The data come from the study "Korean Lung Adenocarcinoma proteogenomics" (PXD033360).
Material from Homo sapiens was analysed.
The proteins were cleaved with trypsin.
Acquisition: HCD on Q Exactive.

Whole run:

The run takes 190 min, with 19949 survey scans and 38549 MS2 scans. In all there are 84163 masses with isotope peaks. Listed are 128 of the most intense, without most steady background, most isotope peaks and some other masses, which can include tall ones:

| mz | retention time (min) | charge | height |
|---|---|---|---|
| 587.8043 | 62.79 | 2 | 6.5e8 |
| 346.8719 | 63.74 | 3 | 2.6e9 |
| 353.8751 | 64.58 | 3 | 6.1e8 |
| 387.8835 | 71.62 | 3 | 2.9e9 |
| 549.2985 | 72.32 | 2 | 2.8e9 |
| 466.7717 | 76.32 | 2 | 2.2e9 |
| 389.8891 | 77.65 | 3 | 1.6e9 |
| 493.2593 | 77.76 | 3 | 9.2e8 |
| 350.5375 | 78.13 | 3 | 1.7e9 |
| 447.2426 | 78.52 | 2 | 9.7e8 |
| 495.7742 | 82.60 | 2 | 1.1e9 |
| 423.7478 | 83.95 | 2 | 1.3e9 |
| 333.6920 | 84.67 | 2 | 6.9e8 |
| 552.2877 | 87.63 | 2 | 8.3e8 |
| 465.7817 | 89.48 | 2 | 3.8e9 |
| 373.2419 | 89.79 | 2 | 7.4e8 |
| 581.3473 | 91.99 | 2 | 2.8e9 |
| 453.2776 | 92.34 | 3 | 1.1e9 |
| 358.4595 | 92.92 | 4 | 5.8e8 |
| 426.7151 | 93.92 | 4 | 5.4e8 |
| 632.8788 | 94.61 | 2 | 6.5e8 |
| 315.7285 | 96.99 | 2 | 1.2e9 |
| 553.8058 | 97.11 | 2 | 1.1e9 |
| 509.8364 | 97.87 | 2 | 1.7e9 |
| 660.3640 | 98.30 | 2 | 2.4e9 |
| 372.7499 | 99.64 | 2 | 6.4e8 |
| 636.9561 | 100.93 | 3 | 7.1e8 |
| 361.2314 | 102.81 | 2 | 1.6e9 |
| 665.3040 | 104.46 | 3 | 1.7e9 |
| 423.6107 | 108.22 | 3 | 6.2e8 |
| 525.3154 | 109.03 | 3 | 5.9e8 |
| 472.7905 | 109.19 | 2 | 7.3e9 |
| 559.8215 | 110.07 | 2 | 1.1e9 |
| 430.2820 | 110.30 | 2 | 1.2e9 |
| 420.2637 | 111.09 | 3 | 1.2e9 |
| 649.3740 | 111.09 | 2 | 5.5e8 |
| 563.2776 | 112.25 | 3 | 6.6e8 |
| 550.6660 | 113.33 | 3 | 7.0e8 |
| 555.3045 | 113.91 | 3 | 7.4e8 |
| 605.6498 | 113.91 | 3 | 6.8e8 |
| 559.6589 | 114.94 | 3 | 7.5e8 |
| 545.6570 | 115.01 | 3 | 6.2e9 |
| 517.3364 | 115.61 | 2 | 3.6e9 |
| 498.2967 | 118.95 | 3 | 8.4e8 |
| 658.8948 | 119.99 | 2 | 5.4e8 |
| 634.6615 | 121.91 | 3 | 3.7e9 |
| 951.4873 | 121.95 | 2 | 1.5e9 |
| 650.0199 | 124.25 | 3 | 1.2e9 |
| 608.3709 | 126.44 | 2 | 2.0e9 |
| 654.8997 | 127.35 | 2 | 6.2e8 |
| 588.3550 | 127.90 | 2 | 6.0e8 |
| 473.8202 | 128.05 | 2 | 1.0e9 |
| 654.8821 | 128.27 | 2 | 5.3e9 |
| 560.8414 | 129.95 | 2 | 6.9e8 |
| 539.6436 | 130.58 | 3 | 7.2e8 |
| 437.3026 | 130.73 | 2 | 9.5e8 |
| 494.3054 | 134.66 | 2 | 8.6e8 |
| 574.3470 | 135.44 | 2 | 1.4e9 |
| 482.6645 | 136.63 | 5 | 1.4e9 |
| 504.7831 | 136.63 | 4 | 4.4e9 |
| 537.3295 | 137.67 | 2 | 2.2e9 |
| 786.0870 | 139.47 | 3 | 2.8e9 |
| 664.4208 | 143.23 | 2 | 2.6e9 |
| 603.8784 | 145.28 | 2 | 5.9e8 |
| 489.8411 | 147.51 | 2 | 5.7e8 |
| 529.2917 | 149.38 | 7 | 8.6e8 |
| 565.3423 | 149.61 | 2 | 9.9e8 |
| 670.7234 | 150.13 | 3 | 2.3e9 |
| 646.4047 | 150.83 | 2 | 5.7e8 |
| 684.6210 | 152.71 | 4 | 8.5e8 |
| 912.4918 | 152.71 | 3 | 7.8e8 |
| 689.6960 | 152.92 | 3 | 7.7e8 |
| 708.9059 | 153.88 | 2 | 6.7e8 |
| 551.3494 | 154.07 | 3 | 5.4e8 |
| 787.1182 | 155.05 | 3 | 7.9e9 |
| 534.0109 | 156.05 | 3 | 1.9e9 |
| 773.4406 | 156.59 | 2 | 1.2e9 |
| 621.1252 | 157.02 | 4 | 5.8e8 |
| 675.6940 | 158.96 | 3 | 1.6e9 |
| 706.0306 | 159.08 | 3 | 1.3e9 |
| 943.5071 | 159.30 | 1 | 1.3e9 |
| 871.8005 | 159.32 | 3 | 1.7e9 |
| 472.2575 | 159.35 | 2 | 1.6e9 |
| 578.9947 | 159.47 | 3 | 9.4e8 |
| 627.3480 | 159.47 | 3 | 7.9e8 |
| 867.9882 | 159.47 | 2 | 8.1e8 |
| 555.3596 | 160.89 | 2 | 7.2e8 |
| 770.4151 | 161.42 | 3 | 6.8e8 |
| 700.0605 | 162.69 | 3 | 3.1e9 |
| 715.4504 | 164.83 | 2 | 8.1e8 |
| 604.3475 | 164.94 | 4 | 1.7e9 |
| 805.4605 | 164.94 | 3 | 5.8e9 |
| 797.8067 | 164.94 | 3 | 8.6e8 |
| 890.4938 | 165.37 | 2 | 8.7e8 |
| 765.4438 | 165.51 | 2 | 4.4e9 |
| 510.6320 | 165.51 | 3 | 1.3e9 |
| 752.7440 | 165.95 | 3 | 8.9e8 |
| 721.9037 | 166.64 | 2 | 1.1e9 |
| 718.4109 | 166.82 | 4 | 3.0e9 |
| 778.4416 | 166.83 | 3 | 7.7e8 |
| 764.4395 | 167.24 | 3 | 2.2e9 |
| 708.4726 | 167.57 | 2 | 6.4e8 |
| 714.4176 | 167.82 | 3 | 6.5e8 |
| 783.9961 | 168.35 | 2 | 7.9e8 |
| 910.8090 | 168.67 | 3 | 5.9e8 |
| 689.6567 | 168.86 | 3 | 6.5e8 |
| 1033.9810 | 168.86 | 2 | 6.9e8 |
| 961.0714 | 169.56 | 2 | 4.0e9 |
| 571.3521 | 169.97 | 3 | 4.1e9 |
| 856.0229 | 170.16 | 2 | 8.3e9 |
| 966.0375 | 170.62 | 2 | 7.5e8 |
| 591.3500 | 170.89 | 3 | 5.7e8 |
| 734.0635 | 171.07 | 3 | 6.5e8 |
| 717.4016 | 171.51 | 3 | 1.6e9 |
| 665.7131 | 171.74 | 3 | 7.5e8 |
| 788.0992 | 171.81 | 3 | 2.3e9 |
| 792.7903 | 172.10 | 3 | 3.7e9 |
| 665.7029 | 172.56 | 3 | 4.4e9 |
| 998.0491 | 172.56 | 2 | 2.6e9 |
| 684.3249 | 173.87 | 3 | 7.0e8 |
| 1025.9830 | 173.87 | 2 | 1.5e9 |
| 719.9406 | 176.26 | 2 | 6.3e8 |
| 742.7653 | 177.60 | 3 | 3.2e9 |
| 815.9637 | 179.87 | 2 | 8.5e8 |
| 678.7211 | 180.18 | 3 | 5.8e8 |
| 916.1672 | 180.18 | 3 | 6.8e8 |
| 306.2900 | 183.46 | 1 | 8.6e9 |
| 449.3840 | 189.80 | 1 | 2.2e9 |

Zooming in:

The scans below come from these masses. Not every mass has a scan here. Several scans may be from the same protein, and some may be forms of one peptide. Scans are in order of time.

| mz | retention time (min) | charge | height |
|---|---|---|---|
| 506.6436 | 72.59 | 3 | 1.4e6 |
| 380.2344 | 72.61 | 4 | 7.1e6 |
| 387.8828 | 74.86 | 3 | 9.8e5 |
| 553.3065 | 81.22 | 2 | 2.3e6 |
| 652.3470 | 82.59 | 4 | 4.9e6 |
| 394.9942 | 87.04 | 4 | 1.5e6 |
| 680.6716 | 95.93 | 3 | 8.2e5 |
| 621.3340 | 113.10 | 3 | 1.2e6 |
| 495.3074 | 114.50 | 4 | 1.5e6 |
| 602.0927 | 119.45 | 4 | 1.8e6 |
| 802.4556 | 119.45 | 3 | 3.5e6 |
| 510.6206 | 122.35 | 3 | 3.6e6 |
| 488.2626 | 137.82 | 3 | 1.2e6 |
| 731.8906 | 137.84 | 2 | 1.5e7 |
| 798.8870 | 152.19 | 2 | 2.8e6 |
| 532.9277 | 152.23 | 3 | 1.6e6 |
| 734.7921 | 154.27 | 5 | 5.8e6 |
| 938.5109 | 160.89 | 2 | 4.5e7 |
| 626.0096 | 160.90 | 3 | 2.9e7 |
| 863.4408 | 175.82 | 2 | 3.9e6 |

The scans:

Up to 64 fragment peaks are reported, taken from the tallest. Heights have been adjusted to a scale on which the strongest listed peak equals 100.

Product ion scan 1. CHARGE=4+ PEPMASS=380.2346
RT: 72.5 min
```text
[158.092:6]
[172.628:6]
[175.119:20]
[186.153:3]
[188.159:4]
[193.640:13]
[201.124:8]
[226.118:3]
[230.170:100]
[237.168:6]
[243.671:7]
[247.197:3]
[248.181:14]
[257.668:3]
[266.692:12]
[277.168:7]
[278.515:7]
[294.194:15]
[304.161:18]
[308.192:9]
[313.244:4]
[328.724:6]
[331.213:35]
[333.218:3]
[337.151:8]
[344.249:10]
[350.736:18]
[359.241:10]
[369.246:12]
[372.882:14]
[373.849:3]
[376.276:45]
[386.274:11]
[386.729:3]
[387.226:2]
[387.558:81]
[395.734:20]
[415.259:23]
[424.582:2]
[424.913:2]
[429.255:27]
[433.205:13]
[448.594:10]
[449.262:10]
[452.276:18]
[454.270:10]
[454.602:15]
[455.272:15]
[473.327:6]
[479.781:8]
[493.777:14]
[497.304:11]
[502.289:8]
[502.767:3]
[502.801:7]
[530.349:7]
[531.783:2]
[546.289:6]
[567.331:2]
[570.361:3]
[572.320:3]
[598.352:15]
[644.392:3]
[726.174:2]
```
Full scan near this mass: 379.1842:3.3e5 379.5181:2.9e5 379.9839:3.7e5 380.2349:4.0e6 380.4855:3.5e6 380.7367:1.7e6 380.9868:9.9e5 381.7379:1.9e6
Explained peaks: y1 +K[TMT6plex] (376.276) | y2^2 +R (266.692) | y3^2 +E (331.213) | y4^2 +E (395.734) | y5^2 +I (452.276) | y6^2 +T (502.801) | b1 +[TMT6plex]-R (386.274) | b1^2 (193.640) | b2^2 +Q (257.668) | b3^2 +T (308.192) | b5^2 +IE (429.255) | b6^2 +E (493.777) | y3-17 (644.392) | y4-18^2 (386.729) | b2-17 (497.304) | b3-17 (598.352) | whole tag (230.170)
Match: [TMT6plex]-RQTIEERK[TMT6plex], confident
Source protein: Eukaryotic translation initiation factor 3 subunit A (EIF3A, Q14152)

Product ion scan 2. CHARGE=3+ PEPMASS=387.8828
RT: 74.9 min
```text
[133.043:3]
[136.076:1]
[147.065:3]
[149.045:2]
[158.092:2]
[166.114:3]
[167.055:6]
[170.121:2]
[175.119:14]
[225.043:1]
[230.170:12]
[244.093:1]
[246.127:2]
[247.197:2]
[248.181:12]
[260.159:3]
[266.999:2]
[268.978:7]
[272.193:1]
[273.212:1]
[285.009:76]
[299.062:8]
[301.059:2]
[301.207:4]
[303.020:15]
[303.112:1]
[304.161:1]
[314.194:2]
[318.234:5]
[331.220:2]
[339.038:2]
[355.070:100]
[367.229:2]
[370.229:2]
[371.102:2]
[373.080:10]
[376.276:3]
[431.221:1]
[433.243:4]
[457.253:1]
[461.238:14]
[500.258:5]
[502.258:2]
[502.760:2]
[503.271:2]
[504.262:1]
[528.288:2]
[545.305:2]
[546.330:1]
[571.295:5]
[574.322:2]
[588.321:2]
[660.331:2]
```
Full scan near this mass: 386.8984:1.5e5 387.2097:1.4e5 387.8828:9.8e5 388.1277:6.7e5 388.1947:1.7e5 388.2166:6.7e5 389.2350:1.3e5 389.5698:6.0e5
Explained peaks: y1 +R (175.119) | y4 +HYL (588.321) | y6^2 +C[Carbamidomethyl]I (431.221) | b1 +[TMT6plex]-A (301.207) | b2 +C[Carbamidomethyl] (461.238) | b3 +I (574.322) | y1-17 (158.092) | y4-17 (571.295) | a1 (273.212) | a2 (433.243) | a3 (546.330) | C(cam) immonium (133.043) | Y immonium (136.076) | whole tag (230.170)
Match: [TMT6plex]-AC[Carbamidomethyl]IHYLR, tentative / [TMT6plex]-ASWAREGR, doubtful
Source protein: OTU domain-containing protein 4 (OTUD4, Q01804), if the peptide is right

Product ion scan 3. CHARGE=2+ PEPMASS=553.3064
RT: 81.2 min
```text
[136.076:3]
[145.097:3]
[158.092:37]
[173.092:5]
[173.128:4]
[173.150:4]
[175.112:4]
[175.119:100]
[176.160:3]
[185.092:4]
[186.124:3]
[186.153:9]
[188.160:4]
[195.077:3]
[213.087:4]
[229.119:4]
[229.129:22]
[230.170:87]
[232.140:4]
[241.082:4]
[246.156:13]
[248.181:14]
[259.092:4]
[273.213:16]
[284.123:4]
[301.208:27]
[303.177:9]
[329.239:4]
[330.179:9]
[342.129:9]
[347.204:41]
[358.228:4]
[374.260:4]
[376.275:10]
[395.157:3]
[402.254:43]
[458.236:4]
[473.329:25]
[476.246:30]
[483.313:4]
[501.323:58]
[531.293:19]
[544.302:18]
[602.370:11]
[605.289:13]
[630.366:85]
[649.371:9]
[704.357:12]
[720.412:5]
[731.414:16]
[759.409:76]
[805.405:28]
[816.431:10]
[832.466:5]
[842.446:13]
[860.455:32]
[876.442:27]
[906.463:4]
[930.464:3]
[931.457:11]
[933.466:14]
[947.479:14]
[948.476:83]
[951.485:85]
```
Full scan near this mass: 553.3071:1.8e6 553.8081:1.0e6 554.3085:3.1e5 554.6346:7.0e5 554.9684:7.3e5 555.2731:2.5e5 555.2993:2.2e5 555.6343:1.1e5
Explained peaks: y1 +R (175.119) | y2 +A (246.156) | y3 +T (347.204) | y4 +E (476.246) | y5 +E (605.289) | y6 +V (704.357) | y7 +T (805.405) | b1 +[TMT6plex]-A (301.208) | b2 +T (402.254) | b3 +V (501.323) | b4 +E (630.366) | b5 +E (759.409) | b6 +T (860.455) | y1-17 (158.092) | y2-17 (229.129) | y3-17 (330.179) | y4-18 (458.236) | b3-18 (483.313) | b6-18 (842.446) | a1 (273.213) | a2 (374.260) | a3 (473.329) | a4 (602.370) | a5 (731.414) | a6 (832.466) | parent-18^2 (544.302) | int TA-28 (145.097) | int TA (173.092) | int VE (229.119) | int EE-18 (241.082) | int EE (259.092) | whole tag (230.170)
Match: [TMT6plex]-ATVEETAR, confident
Source protein: N-acetylglucosamine-1-phosphodiester alpha-N-acetylglucosaminidase (NAGPA, Q9UK23)

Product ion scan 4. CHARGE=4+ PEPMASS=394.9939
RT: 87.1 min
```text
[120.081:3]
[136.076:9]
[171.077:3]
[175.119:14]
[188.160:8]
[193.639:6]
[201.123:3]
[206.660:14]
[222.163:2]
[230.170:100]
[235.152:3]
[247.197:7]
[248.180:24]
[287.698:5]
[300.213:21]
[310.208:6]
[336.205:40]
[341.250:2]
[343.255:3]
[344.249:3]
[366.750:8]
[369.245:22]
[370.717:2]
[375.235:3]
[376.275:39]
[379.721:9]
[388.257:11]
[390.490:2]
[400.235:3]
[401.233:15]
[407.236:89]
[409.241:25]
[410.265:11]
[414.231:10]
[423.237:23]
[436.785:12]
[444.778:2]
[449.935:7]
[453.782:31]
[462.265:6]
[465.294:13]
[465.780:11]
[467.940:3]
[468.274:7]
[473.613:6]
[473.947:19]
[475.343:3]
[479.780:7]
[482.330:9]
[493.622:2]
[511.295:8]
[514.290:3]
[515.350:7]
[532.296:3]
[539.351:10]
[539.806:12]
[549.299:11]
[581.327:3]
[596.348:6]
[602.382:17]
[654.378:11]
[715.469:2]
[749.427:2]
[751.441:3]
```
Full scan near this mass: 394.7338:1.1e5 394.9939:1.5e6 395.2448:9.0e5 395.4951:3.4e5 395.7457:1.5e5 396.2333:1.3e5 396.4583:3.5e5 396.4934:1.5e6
Explained peaks: y1 +K[TMT6plex] (376.275) | y3^2 +SR (310.208) | y4^2 +L (366.750) | y5^2 +S (410.265) | y6^2 +S (453.782) | y7^2 +D (511.295) | y8^2 +G (539.806) | y9^2 +L (596.348) | b1^2 +[TMT6plex]-R (193.639) | b4^2 +LGD (336.205) | b5^2 +S (379.721) | b6^2 +S (423.237) | b7^2 +L (479.780) | b9^3 +SR (401.233) | y2-17 (515.350) | y3-17 (602.382) | y4-17 (715.469) | y6-18^2 (444.778) | b2-17 (482.330) | b3-17 (539.351) | b4-17 (654.378) | b5-18^2 (370.717) | b6-18^2 (414.231) | b8-18^2 (514.290) | parent-18^4 (390.490) | whole tag (230.170)
Match: [TMT6plex]-RLGDSSLSRK[TMT6plex], confident
Source protein: Eukaryotic translation initiation factor 3 subunit A (EIF3A, Q14152)

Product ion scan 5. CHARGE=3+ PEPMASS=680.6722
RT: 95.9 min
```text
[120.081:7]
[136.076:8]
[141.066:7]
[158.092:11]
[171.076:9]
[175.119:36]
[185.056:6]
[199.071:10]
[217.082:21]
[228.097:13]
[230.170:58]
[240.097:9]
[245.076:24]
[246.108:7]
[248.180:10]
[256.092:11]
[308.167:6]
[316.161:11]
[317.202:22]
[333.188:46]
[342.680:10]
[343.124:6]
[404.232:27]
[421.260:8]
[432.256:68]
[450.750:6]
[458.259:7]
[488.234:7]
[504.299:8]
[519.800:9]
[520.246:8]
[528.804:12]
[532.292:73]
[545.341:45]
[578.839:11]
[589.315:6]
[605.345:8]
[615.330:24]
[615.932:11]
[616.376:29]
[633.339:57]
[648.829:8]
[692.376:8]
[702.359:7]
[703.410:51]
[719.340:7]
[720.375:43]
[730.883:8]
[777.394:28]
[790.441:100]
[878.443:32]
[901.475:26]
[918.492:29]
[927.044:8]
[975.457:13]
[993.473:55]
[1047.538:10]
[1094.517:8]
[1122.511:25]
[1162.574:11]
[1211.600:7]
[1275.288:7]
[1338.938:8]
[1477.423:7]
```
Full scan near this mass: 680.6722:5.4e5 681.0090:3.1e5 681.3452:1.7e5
Explained peaks: y1 +R (175.119) | y3 +SA (333.188) | y4 +V (432.256) | y5 +I (545.341) | y6 +A (616.376) | y7 +S (703.410) | y8 +S (790.441) | y9 +Q (918.492) | y10 +E (1047.538) | y11 +N[Deamidated] (1162.574) | b1 +[TMT6plex]-S (317.202) | b2 +S (404.232) | b3 +Q (532.292) | b4 +T (633.339) | b5 +S (720.375) | b6 +G (777.394) | b7 +T (878.443) | b8 +N[Deamidated] (993.473) | b9 +E (1122.511) | y1-17 (158.092) | y3-17 (316.161) | y9-17 (901.475) | y9-18^2 (450.750) | b4-18 (615.330) | b5-18 (702.359) | b8-18 (975.457) | a3 (504.299) | a4 (605.345) | a5 (692.376) | a9 (1094.517) | int TN[Deamidated]-18 (199.071) | int TN[Deamidated] (217.082) | int TSG-18 (228.097) | int N[Deamidated]E (245.076) | int TSG (246.108) | whole tag (230.170)
Match: [TMT6plex]-SSQTSGTN[Deamidated]EQSSAIVSAR, confident
Source protein: General vesicular transport factor p115 (USO1, O60763)

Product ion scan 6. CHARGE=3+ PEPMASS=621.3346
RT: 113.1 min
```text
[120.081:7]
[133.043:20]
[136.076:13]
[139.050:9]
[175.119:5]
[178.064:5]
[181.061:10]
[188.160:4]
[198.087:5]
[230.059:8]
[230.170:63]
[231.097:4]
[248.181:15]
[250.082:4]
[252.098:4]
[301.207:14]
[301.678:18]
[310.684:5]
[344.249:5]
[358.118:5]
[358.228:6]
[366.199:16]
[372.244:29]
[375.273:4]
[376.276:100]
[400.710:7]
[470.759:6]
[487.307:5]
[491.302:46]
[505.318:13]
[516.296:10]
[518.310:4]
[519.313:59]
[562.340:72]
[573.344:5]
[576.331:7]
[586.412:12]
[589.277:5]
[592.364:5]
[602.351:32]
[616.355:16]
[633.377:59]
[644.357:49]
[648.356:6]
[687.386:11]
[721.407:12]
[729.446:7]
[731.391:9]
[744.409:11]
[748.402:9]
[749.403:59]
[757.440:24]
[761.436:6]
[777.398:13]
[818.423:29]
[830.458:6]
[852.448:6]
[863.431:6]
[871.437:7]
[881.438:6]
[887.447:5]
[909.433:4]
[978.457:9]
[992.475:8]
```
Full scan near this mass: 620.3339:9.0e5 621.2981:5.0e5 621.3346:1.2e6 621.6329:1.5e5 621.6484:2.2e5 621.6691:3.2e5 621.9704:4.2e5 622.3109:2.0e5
Explained peaks: y1 +K[TMT6plex] (376.276) | y2 +E (505.318) | y3 +Q (633.377) | y4 +D (748.402) | y5 +D (863.431) | y6 +E (992.475) | b1 +[TMT6plex]-Q (358.228) | b3 +TG (516.296) | b4 +Q (644.357) | b5 +I (757.440) | y2-18 (487.307) | y3-17 (616.355) | a5 (729.446) | whole tag (230.170)
Match: [TMT6plex]-QTGQIIEDDQEK[TMT6plex], confident
Source protein: Coiled-coil domain-containing protein 82 (CCDC82, Q8N4S0)

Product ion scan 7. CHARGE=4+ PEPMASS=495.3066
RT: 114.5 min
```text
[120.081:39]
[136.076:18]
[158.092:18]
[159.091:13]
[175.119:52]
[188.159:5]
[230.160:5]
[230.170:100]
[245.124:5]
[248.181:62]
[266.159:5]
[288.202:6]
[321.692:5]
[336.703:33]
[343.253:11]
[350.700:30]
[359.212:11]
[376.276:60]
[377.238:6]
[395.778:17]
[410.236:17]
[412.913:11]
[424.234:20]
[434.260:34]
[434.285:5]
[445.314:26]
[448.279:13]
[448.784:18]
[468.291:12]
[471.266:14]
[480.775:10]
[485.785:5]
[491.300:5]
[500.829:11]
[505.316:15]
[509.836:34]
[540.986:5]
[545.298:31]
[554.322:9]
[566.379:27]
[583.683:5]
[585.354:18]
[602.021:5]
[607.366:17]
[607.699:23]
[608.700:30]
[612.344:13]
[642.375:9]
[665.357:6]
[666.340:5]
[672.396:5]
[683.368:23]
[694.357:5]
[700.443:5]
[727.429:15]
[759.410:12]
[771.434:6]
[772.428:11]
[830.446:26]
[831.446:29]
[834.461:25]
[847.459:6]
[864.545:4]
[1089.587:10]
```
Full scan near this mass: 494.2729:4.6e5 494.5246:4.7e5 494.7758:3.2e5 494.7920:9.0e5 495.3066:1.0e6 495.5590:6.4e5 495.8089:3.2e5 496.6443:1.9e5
Explained peaks: y1 +K[TMT6plex] (376.276) | y3^2 +GK[TMT6plex] (395.778) | y4^2 +V (445.314) | y5^2 +E (509.836) | y6^2 +L (566.379) | b4^2 (350.700) | b5 +F (847.459) | b5^2 (424.234) | b6^2 +L (480.775) | b7 +E (1089.587) | b7^2 (545.298) | y5-18^2 (500.829) | b3-17 (554.322) | b4-17 (683.368) | F immonium (120.081) | whole tag (230.170)
Match: [TMT6plex]-RANEFLEVGK[TMT6plex]K[TMT6plex], confident
Source protein: Eukaryotic translation initiation factor 3 subunit A (EIF3A, Q14152)

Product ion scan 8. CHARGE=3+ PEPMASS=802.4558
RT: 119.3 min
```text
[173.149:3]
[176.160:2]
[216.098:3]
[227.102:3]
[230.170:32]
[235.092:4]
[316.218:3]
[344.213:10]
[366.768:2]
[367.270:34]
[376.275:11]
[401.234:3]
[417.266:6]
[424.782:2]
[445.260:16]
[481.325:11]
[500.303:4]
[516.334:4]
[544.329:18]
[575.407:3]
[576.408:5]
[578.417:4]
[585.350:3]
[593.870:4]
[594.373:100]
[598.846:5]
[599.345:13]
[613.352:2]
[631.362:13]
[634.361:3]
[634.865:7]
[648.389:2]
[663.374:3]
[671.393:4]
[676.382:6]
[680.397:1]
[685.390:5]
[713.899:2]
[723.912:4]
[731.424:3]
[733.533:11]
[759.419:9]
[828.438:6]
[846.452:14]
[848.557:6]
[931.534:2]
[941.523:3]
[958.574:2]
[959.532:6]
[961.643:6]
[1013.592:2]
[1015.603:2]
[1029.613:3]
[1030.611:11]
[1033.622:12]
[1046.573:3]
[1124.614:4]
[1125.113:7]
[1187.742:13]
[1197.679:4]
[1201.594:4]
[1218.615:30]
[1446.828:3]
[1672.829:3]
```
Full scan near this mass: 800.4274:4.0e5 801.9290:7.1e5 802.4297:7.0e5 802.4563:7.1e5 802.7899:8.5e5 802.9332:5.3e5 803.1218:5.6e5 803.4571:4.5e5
Explained peaks: y1 +K[TMT6plex] (376.275) | y2 +K[TMT6plex] (733.533) | y2^2 (367.270) | y3 +D (848.557) | y3^2 (424.782) | y4 +I (961.643) | y4^2 (481.325) | y6 +PE (1187.742) | y6^2 (594.373) | y8^2 +GD (680.397) | y9 +S (1446.828) | y9^2 (723.912) | b1 +[TMT6plex]-N (344.213) | b2 +T (445.260) | b3 +V (544.329) | b4 +S (631.362) | b5 +Q (759.419) | b6 +S (846.452) | b7 +I (959.532) | b8 +S (1046.573) | b10 +GD (1218.615) | b14 (1672.829) | y8-18^2 (671.393) | b4-18 (613.352) | b6-18 (828.438) | b7-18 (941.523) | b10-17 (1201.594) | a1 (316.218) | a2 (417.266) | a3 (516.334) | a5 (731.424) | a7 (931.534) | int SQ (216.098) | int PE (227.102) | whole tag (230.170)
Match: [TMT6plex]-NTVSQSISGDPEIDK[TMT6plex]K[TMT6plex], confident
Source protein: Eukaryotic translation initiation factor 2A (EIF2A, Q9BY44)

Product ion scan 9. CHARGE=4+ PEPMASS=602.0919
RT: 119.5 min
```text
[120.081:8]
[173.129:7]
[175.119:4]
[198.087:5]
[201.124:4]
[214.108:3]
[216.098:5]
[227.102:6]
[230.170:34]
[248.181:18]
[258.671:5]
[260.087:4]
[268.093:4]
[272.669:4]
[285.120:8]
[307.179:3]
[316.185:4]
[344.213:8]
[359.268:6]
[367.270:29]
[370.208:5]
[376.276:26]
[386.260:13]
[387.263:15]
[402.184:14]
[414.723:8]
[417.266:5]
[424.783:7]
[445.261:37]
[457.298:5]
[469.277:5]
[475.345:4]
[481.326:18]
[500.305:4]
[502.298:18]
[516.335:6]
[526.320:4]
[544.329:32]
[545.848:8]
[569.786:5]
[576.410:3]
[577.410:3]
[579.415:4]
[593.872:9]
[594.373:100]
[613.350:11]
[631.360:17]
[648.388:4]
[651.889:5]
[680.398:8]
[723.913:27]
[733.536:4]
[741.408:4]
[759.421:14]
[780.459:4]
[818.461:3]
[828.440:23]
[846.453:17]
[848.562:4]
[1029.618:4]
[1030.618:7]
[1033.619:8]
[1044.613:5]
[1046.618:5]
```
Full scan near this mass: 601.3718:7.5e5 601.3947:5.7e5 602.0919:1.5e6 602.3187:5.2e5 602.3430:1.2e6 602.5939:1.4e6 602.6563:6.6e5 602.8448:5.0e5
Same neutral mass as scan 8, at another charge and at about the same time. The peaks in common include that scan's y2, y2^2, y3, y3^2, y4^2, y6^2, y8^2 and y9^2.
Explained peaks: y1 +K[TMT6plex] (376.276) | y2 +K[TMT6plex] (733.536) | y2^2 (367.270) | y3 +D (848.562) | y3^2 (424.783) | y4^2 +I (481.326) | y5^2 +E (545.848) | y6^2 +P (594.373) | y7^2 +D (651.889) | y8^2 +G (680.398) | y9^2 +S (723.913) | y10^2 +I (780.459) | b1 +[TMT6plex]-N (344.213) | b2 +T (445.261) | b3 +V (544.329) | b4 +S (631.360) | b5 +Q (759.421) | b6 +S (846.453) | b3-18 (526.320) | b4-18 (613.350) | b5-18 (741.408) | b6-18 (828.440) | a2 (417.266) | a3 (516.335) | a6 (818.461) | int TV-28 (173.129) | int SQ-18 (198.087) | int TV (201.124) | int SQ (216.098) | int PE (227.102) | int SGD (260.087) | whole tag (230.170)
Match: [TMT6plex]-NTVSQSISGDPEIDK[TMT6plex]K[TMT6plex], confident
Source protein: Eukaryotic translation initiation factor 2A (EIF2A, Q9BY44)

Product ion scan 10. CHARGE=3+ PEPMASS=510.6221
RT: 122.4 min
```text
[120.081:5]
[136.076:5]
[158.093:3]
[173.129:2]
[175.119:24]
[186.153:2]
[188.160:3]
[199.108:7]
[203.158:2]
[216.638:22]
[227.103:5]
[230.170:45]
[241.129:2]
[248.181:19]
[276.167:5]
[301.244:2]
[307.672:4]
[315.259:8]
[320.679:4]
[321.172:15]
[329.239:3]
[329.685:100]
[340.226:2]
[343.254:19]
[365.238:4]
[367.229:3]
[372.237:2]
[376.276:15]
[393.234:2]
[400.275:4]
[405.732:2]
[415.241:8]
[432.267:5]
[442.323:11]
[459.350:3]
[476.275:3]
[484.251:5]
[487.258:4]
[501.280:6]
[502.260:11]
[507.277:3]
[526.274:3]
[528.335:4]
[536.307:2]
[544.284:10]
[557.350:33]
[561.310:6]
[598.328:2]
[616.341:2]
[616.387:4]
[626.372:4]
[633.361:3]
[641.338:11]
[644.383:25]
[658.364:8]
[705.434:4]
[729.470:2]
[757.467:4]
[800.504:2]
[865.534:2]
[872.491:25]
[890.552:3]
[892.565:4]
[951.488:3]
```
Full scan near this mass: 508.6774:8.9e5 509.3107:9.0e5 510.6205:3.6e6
Explained peaks: y1 +R (175.119) | y3 +TR (432.267) | y3^2 (216.638) | y4 +E (561.310) | y5 +P (658.364) | y5^2 (329.685) | y8^2 +SLD (487.258) | b1 +[TMT6plex]-L (343.254) | b2 +V (442.323) | b3 +D (557.350) | b4 +S (644.383) | b5 +L (757.467) | b6 +D (872.491) | y1-17 (158.093) | y3-17 (415.241) | y4-17 (544.284) | y5-17 (641.338) | y5-18^2 (320.679) | y5-17^2 (321.172) | b4-18 (626.372) | a1 (315.259) | a4 (616.387) | a5 (729.470) | int PE-28 (199.108) | int PE (227.103) | int PETR (484.251) | whole tag (230.170)
Match: [TMT6plex]-LVDSLDPETRR, confident
Source protein: Mitochondrial intermediate peptidase (MIPEP, Q99797)

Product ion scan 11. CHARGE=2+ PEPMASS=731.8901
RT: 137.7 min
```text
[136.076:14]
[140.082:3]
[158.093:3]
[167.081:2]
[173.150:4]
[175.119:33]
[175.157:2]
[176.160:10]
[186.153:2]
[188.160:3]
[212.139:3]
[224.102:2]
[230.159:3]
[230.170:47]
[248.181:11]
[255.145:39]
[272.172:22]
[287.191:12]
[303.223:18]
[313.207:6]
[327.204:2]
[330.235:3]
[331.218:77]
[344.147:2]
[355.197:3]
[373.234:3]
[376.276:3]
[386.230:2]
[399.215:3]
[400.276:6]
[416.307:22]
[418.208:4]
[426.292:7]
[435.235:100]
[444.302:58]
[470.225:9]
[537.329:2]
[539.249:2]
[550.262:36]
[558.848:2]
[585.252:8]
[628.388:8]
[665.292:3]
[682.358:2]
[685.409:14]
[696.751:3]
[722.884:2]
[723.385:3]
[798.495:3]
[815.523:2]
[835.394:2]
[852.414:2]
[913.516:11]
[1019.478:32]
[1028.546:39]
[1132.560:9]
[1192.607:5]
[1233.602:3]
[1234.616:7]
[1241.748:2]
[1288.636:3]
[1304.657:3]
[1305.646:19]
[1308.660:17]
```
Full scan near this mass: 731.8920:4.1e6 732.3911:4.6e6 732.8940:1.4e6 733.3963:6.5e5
Explained peaks: y1 +R (175.119) | y2 +P (272.172) | y3 +Y (435.235) | y4 +D (550.262) | y5 +D (665.292) | y7 +GL (835.394) | y9 +PS (1019.478) | y10 +L (1132.560) | b1 +[TMT6plex]-T (331.218) | b2 +L (444.302) | b4 +PS (628.388) | b5 +G (685.409) | b6 +L (798.495) | b7 +D (913.516) | b8 +D (1028.546) | y1-17 (158.093) | y2-17 (255.145) | b2-18 (426.292) | a1 (303.223) | a2 (416.307) | parent-18^2 (722.884) | int LDD (344.147) | int LPSG (355.197) | int PSGLD (470.225) | int PSGLDD (585.252) | Y immonium (136.076) | whole tag (230.170) | parent-18^2 M+1 (723.385)
Match: [TMT6plex]-TLPSGLDDYPR, confident
Source protein: Mannosyl-oligosaccharide glucosidase (MOGS, Q13724)

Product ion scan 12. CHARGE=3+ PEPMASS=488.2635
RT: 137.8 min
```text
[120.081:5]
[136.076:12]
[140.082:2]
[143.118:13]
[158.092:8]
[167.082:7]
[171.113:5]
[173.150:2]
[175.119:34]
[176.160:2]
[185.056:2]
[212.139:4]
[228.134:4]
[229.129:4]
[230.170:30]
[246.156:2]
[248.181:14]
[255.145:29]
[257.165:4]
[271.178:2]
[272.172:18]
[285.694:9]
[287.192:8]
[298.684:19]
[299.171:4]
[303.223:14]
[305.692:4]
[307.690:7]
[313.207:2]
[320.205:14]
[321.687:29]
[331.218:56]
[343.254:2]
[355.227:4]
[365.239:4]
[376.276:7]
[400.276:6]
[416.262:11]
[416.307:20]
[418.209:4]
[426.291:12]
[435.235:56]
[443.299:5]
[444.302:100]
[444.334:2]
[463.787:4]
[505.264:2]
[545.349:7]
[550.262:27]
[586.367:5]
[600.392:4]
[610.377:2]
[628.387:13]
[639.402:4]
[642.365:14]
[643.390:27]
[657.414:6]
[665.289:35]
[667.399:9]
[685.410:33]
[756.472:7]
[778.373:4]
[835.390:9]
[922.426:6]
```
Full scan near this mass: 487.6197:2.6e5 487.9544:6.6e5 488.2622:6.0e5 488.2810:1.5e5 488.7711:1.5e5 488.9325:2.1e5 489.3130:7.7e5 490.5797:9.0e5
The same neutral mass as scan 11, at another charge and at about the same time. Recurring here: that scan's b4, b5, y1, y2, y3, y4, y5 and y7.
Explained peaks: y1 +R (175.119) | y2 +P (272.172) | y3 +Y (435.235) | y4 +D (550.262) | y5 +D (665.289) | y6 +L (778.373) | y7 +G (835.390) | y8 +S (922.426) | b1 +[TMT6plex]-T (331.218) | b2 +L (444.302) | b4 +PS (628.387) | b5 +G (685.410) | y1-17 (158.092) | y2-17 (255.145) | b2-18 (426.291) | b4-18 (610.377) | b5-18 (667.399) | a1 (303.223) | a2 (416.307) | a4 (600.392) | a5 (657.414) | int GL-28 (143.118) | int GL (171.113) | Y immonium (136.076) | whole tag (230.170)
Match: [TMT6plex]-TLPSGLDDYPR, confident
Source protein: Mannosyl-oligosaccharide glucosidase (MOGS, Q13724)

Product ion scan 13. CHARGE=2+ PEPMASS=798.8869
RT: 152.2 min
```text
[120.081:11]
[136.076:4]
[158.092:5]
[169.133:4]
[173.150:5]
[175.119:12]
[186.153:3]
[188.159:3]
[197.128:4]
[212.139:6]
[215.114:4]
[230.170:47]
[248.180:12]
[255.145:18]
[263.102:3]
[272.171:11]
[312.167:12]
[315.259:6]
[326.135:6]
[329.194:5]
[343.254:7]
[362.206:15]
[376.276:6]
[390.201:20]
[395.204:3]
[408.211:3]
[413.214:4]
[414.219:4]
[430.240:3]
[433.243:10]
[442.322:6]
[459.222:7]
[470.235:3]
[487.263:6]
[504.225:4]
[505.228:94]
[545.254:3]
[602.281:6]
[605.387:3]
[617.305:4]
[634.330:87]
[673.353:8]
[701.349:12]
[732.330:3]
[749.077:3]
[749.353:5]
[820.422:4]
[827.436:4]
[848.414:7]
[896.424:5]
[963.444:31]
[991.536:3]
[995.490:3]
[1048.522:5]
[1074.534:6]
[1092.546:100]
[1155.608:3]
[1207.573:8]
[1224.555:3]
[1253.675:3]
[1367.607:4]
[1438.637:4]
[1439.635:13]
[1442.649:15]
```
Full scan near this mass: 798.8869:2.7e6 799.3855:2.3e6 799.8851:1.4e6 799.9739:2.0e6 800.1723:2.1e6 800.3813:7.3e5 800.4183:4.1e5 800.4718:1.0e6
Explained peaks: y1 +R (175.119) | y2 +P (272.171) | y3 +G (329.194) | y4 +T (430.240) | y5 +G (487.263) | y6 +F (634.330) | y7 +D (749.353) | y8 +F (896.424) | y9 +V (995.490) | y10 +P (1092.546) | y11 +D (1207.573) | b1 +[TMT6plex]-C[Carbamidomethyl] (390.201) | b2 +D (505.228) | b3 +P (602.281) | b4 +V (701.349) | b5 +F (848.414) | b6 +D (963.444) | y1-17 (158.092) | y2-17 (255.145) | y3-17 (312.167) | y4-17 (413.214) | y5-17 (470.235) | y6-17 (617.305) | y7-17 (732.330) | y10-18 (1074.534) | a1 (362.206) | a4 (673.353) | a5 (820.422) | int PV-28 (169.133) | int PV (197.128) | int FD (263.102) | int DPVF (459.222) | F immonium (120.081) | whole tag (230.170)
Match: [TMT6plex]-C[Carbamidomethyl]DPVFDFGTGPR, confident
Source protein: Eukaryotic translation initiation factor 2A (EIF2A, Q9BY44)

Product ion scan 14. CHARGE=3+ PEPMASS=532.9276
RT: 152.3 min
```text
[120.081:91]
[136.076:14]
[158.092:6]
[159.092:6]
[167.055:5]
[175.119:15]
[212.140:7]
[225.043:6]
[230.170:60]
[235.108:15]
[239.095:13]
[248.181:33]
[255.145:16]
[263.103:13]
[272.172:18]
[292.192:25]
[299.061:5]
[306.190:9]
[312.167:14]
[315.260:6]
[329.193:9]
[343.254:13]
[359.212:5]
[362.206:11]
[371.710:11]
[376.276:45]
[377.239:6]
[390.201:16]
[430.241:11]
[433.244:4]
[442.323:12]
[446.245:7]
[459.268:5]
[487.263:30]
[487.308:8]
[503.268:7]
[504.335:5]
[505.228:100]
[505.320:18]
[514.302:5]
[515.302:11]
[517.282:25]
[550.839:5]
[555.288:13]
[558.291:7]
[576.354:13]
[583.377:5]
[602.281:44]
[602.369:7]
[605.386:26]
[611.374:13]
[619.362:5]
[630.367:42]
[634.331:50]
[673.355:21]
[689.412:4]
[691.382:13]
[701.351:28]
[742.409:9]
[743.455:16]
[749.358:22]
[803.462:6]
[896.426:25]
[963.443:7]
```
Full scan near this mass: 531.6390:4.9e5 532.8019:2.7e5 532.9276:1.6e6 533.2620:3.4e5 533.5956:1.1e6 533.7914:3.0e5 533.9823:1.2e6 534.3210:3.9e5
Same neutral mass as scan 13, in a different charge state and at about the same time. Shared peaks include that scan's y1, y2, y3, y4, y5, y6, y7 and y8.
Explained peaks: y1 +R (175.119) | y2 +P (272.172) | y3 +G (329.193) | y4 +T (430.241) | y5 +G (487.263) | y6 +F (634.331) | y7 +D (749.358) | y8 +F (896.426) | b1 +[TMT6plex]-C[Carbamidomethyl] (390.201) | b2 +D (505.228) | b3 +P (602.281) | b4 +V (701.351) | b6 +FD (963.443) | y1-17 (158.092) | y2-17 (255.145) | y3-17 (312.167) | a1 (362.206) | a4 (673.355) | int FD-28 (235.108) | int FD (263.103) | F immonium (120.081) | whole tag (230.170)
Match: [TMT6plex]-C[Carbamidomethyl]DPVFDFGTGPR, confident
Source protein: Eukaryotic translation initiation factor 2A (EIF2A, Q9BY44)

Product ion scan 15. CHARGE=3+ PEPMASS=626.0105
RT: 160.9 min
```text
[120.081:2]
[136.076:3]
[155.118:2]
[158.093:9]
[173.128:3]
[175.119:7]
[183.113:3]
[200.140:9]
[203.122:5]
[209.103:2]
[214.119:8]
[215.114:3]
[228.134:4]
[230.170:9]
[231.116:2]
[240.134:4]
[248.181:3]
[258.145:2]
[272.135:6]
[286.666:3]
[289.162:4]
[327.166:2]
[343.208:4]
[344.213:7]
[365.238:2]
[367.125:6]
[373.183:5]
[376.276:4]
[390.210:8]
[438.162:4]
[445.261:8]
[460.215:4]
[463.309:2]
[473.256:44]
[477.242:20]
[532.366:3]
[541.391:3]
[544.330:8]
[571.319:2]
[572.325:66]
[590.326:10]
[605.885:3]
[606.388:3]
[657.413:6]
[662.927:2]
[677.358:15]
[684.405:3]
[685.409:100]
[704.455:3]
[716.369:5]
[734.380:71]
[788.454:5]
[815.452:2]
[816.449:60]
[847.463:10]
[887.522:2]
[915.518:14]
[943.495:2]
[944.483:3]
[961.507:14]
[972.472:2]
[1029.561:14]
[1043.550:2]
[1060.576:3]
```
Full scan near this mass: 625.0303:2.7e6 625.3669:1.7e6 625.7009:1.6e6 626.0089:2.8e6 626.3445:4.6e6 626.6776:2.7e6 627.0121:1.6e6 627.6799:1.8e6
Explained peaks: y1 +R (175.119) | y3 +GG (289.162) | y4 +T (390.210) | y5 +S (477.242) | y6 +L (590.326) | y7 +S (677.358) | y8 +G (734.380) | y9 +I (847.463) | y10 +N (961.507) | y11 +V (1060.576) | b1 +[TMT6plex]-N (344.213) | b2 +E (473.256) | b3 +V (572.325) | b4 +L (685.409) | b5 +M (816.449) | b6 +V (915.518) | b7 +N (1029.561) | y1-17 (158.093) | y2-17 (215.114) | y3-17 (272.135) | y4-17 (373.183) | y5-17 (460.215) | y8-18 (716.369) | y10-18 (943.495) | y10-17 (944.483) | y11-17 (1043.550) | a2 (445.261) | a3 (544.330) | a4 (657.413) | a5 (788.454) | a6 (887.522) | int NI-28 (200.140) | int MV-28 (203.122) | int VN (214.119) | int NI (228.134) | int MV (231.116) | int IGS-18 (240.134) | int IGS (258.145) | whole tag (230.170)
Match: [TMT6plex]-NEVLMVNIGSLSTGGR, confident
Source protein: Eukaryotic translation initiation factor 2 subunit 3B (EIF2S3B, Q2VIR3) (or a close relative)

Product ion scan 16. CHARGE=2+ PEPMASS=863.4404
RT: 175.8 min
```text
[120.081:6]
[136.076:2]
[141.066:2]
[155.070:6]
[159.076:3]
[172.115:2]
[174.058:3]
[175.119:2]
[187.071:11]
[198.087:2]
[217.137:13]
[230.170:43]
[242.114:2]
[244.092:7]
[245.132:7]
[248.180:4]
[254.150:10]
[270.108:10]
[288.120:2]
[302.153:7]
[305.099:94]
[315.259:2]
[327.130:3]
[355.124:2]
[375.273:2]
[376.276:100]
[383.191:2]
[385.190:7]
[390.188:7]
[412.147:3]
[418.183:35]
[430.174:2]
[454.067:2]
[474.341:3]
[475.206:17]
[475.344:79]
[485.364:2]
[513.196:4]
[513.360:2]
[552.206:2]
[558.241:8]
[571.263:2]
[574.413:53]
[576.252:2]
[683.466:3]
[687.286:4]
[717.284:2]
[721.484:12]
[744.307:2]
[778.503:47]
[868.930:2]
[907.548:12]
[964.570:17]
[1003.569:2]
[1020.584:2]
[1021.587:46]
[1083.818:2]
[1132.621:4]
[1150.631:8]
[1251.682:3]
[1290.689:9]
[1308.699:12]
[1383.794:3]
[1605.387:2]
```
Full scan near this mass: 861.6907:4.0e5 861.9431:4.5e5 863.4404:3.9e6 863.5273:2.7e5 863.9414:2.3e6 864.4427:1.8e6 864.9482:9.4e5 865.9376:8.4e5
Explained peaks: y1 +K[TMT6plex] (376.276) | y2 +V (475.344) | y3 +V (574.413) | y4 +F (721.484) | y5 +G (778.503) | y6 +E (907.548) | y7 +G (964.570) | y8 +G (1021.587) | y9 +E (1150.631) | y10 +T (1251.682) | y11 +G (1308.699) | b1 +[Acetyl]-M (174.058) | b2 +M (305.099) | b3 +L (418.183) | b4 +G (475.206) | b5 +T (576.252) | y8-18 (1003.569) | y9-18 (1132.621) | y11-18 (1290.689) | b5-18 (558.241) | b6-18 (687.286) | b7-18 (744.307) | a3 (390.188) | int GT-18 (141.066) | int GT (159.076) | int EG (187.071) | int ML-28 (217.137) | int EGG (244.092) | int ML (245.132) | int GTE-18 (270.108) | int GTE (288.120) | int MLG (302.153) | F immonium (120.081) | whole tag (230.170)
Match: [Acetyl]-MMLGTEGGEGFVVK[TMT6plex], confident
Source protein: Heterogeneous nuclear ribonucleoprotein H (HNRNPH1, P31943)

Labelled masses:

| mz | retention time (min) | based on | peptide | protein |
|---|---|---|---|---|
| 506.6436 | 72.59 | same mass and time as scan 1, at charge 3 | [TMT6plex]-RQTIEERK[TMT6plex] | EIF3A |
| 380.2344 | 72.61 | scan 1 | [TMT6plex]-RQTIEERK[TMT6plex] | EIF3A |
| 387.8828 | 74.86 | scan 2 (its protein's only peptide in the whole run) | [TMT6plex]-AC[Carbamidomethyl]IHYLR (uncertain) | OTUD4, if the peptide is right (rests on one peptide) |
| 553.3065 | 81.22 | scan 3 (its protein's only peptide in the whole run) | [TMT6plex]-ATVEETAR | NAGPA (rests on one peptide) |
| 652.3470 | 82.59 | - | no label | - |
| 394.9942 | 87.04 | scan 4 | [TMT6plex]-RLGDSSLSRK[TMT6plex] | EIF3A |
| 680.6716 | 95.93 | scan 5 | [TMT6plex]-SSQTSGTN[Deamidated]EQSSAIVSAR | USO1 |
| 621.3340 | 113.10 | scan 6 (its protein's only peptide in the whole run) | [TMT6plex]-QTGQIIEDDQEK[TMT6plex] | CCDC82 (rests on one peptide) |
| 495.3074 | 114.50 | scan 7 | [TMT6plex]-RANEFLEVGK[TMT6plex]K[TMT6plex] | EIF3A |
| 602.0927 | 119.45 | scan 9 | [TMT6plex]-NTVSQSISGDPEIDK[TMT6plex]K[TMT6plex] | EIF2A |
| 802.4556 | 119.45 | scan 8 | [TMT6plex]-NTVSQSISGDPEIDK[TMT6plex]K[TMT6plex] | EIF2A |
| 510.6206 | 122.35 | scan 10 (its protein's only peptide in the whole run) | [TMT6plex]-LVDSLDPETRR | MIPEP (rests on one peptide) |
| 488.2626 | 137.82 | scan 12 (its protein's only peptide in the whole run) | [TMT6plex]-TLPSGLDDYPR | MOGS (rests on one peptide) |
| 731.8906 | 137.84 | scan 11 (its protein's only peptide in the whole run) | [TMT6plex]-TLPSGLDDYPR | MOGS (rests on one peptide) |
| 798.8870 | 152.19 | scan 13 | [TMT6plex]-C[Carbamidomethyl]DPVFDFGTGPR | EIF2A |
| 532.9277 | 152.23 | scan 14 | [TMT6plex]-C[Carbamidomethyl]DPVFDFGTGPR | EIF2A |
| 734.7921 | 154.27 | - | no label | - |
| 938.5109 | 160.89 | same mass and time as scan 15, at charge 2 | [TMT6plex]-NEVLMVNIGSLSTGGR | EIF2S3B (or a close relative) |
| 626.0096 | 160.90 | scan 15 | [TMT6plex]-NEVLMVNIGSLSTGGR | EIF2S3B (or a close relative) |
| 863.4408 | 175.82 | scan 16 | [Acetyl]-MMLGTEGGEGFVVK[TMT6plex] | HNRNPH1 |

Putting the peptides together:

- Scans 1, 4 and 7: 3 peptides of Eukaryotic translation initiation factor 3 subunit A (EIF3A, Q14152). These scans cover residues 14-24, 572-579 and 877-886 of its 1382 residues.
- Scans 8, 9, 13 and 14: 2 peptides of Eukaryotic translation initiation factor 2A (EIF2A, Q9BY44). These scans cover residues 306-317 and 521-536 of its 585 residues.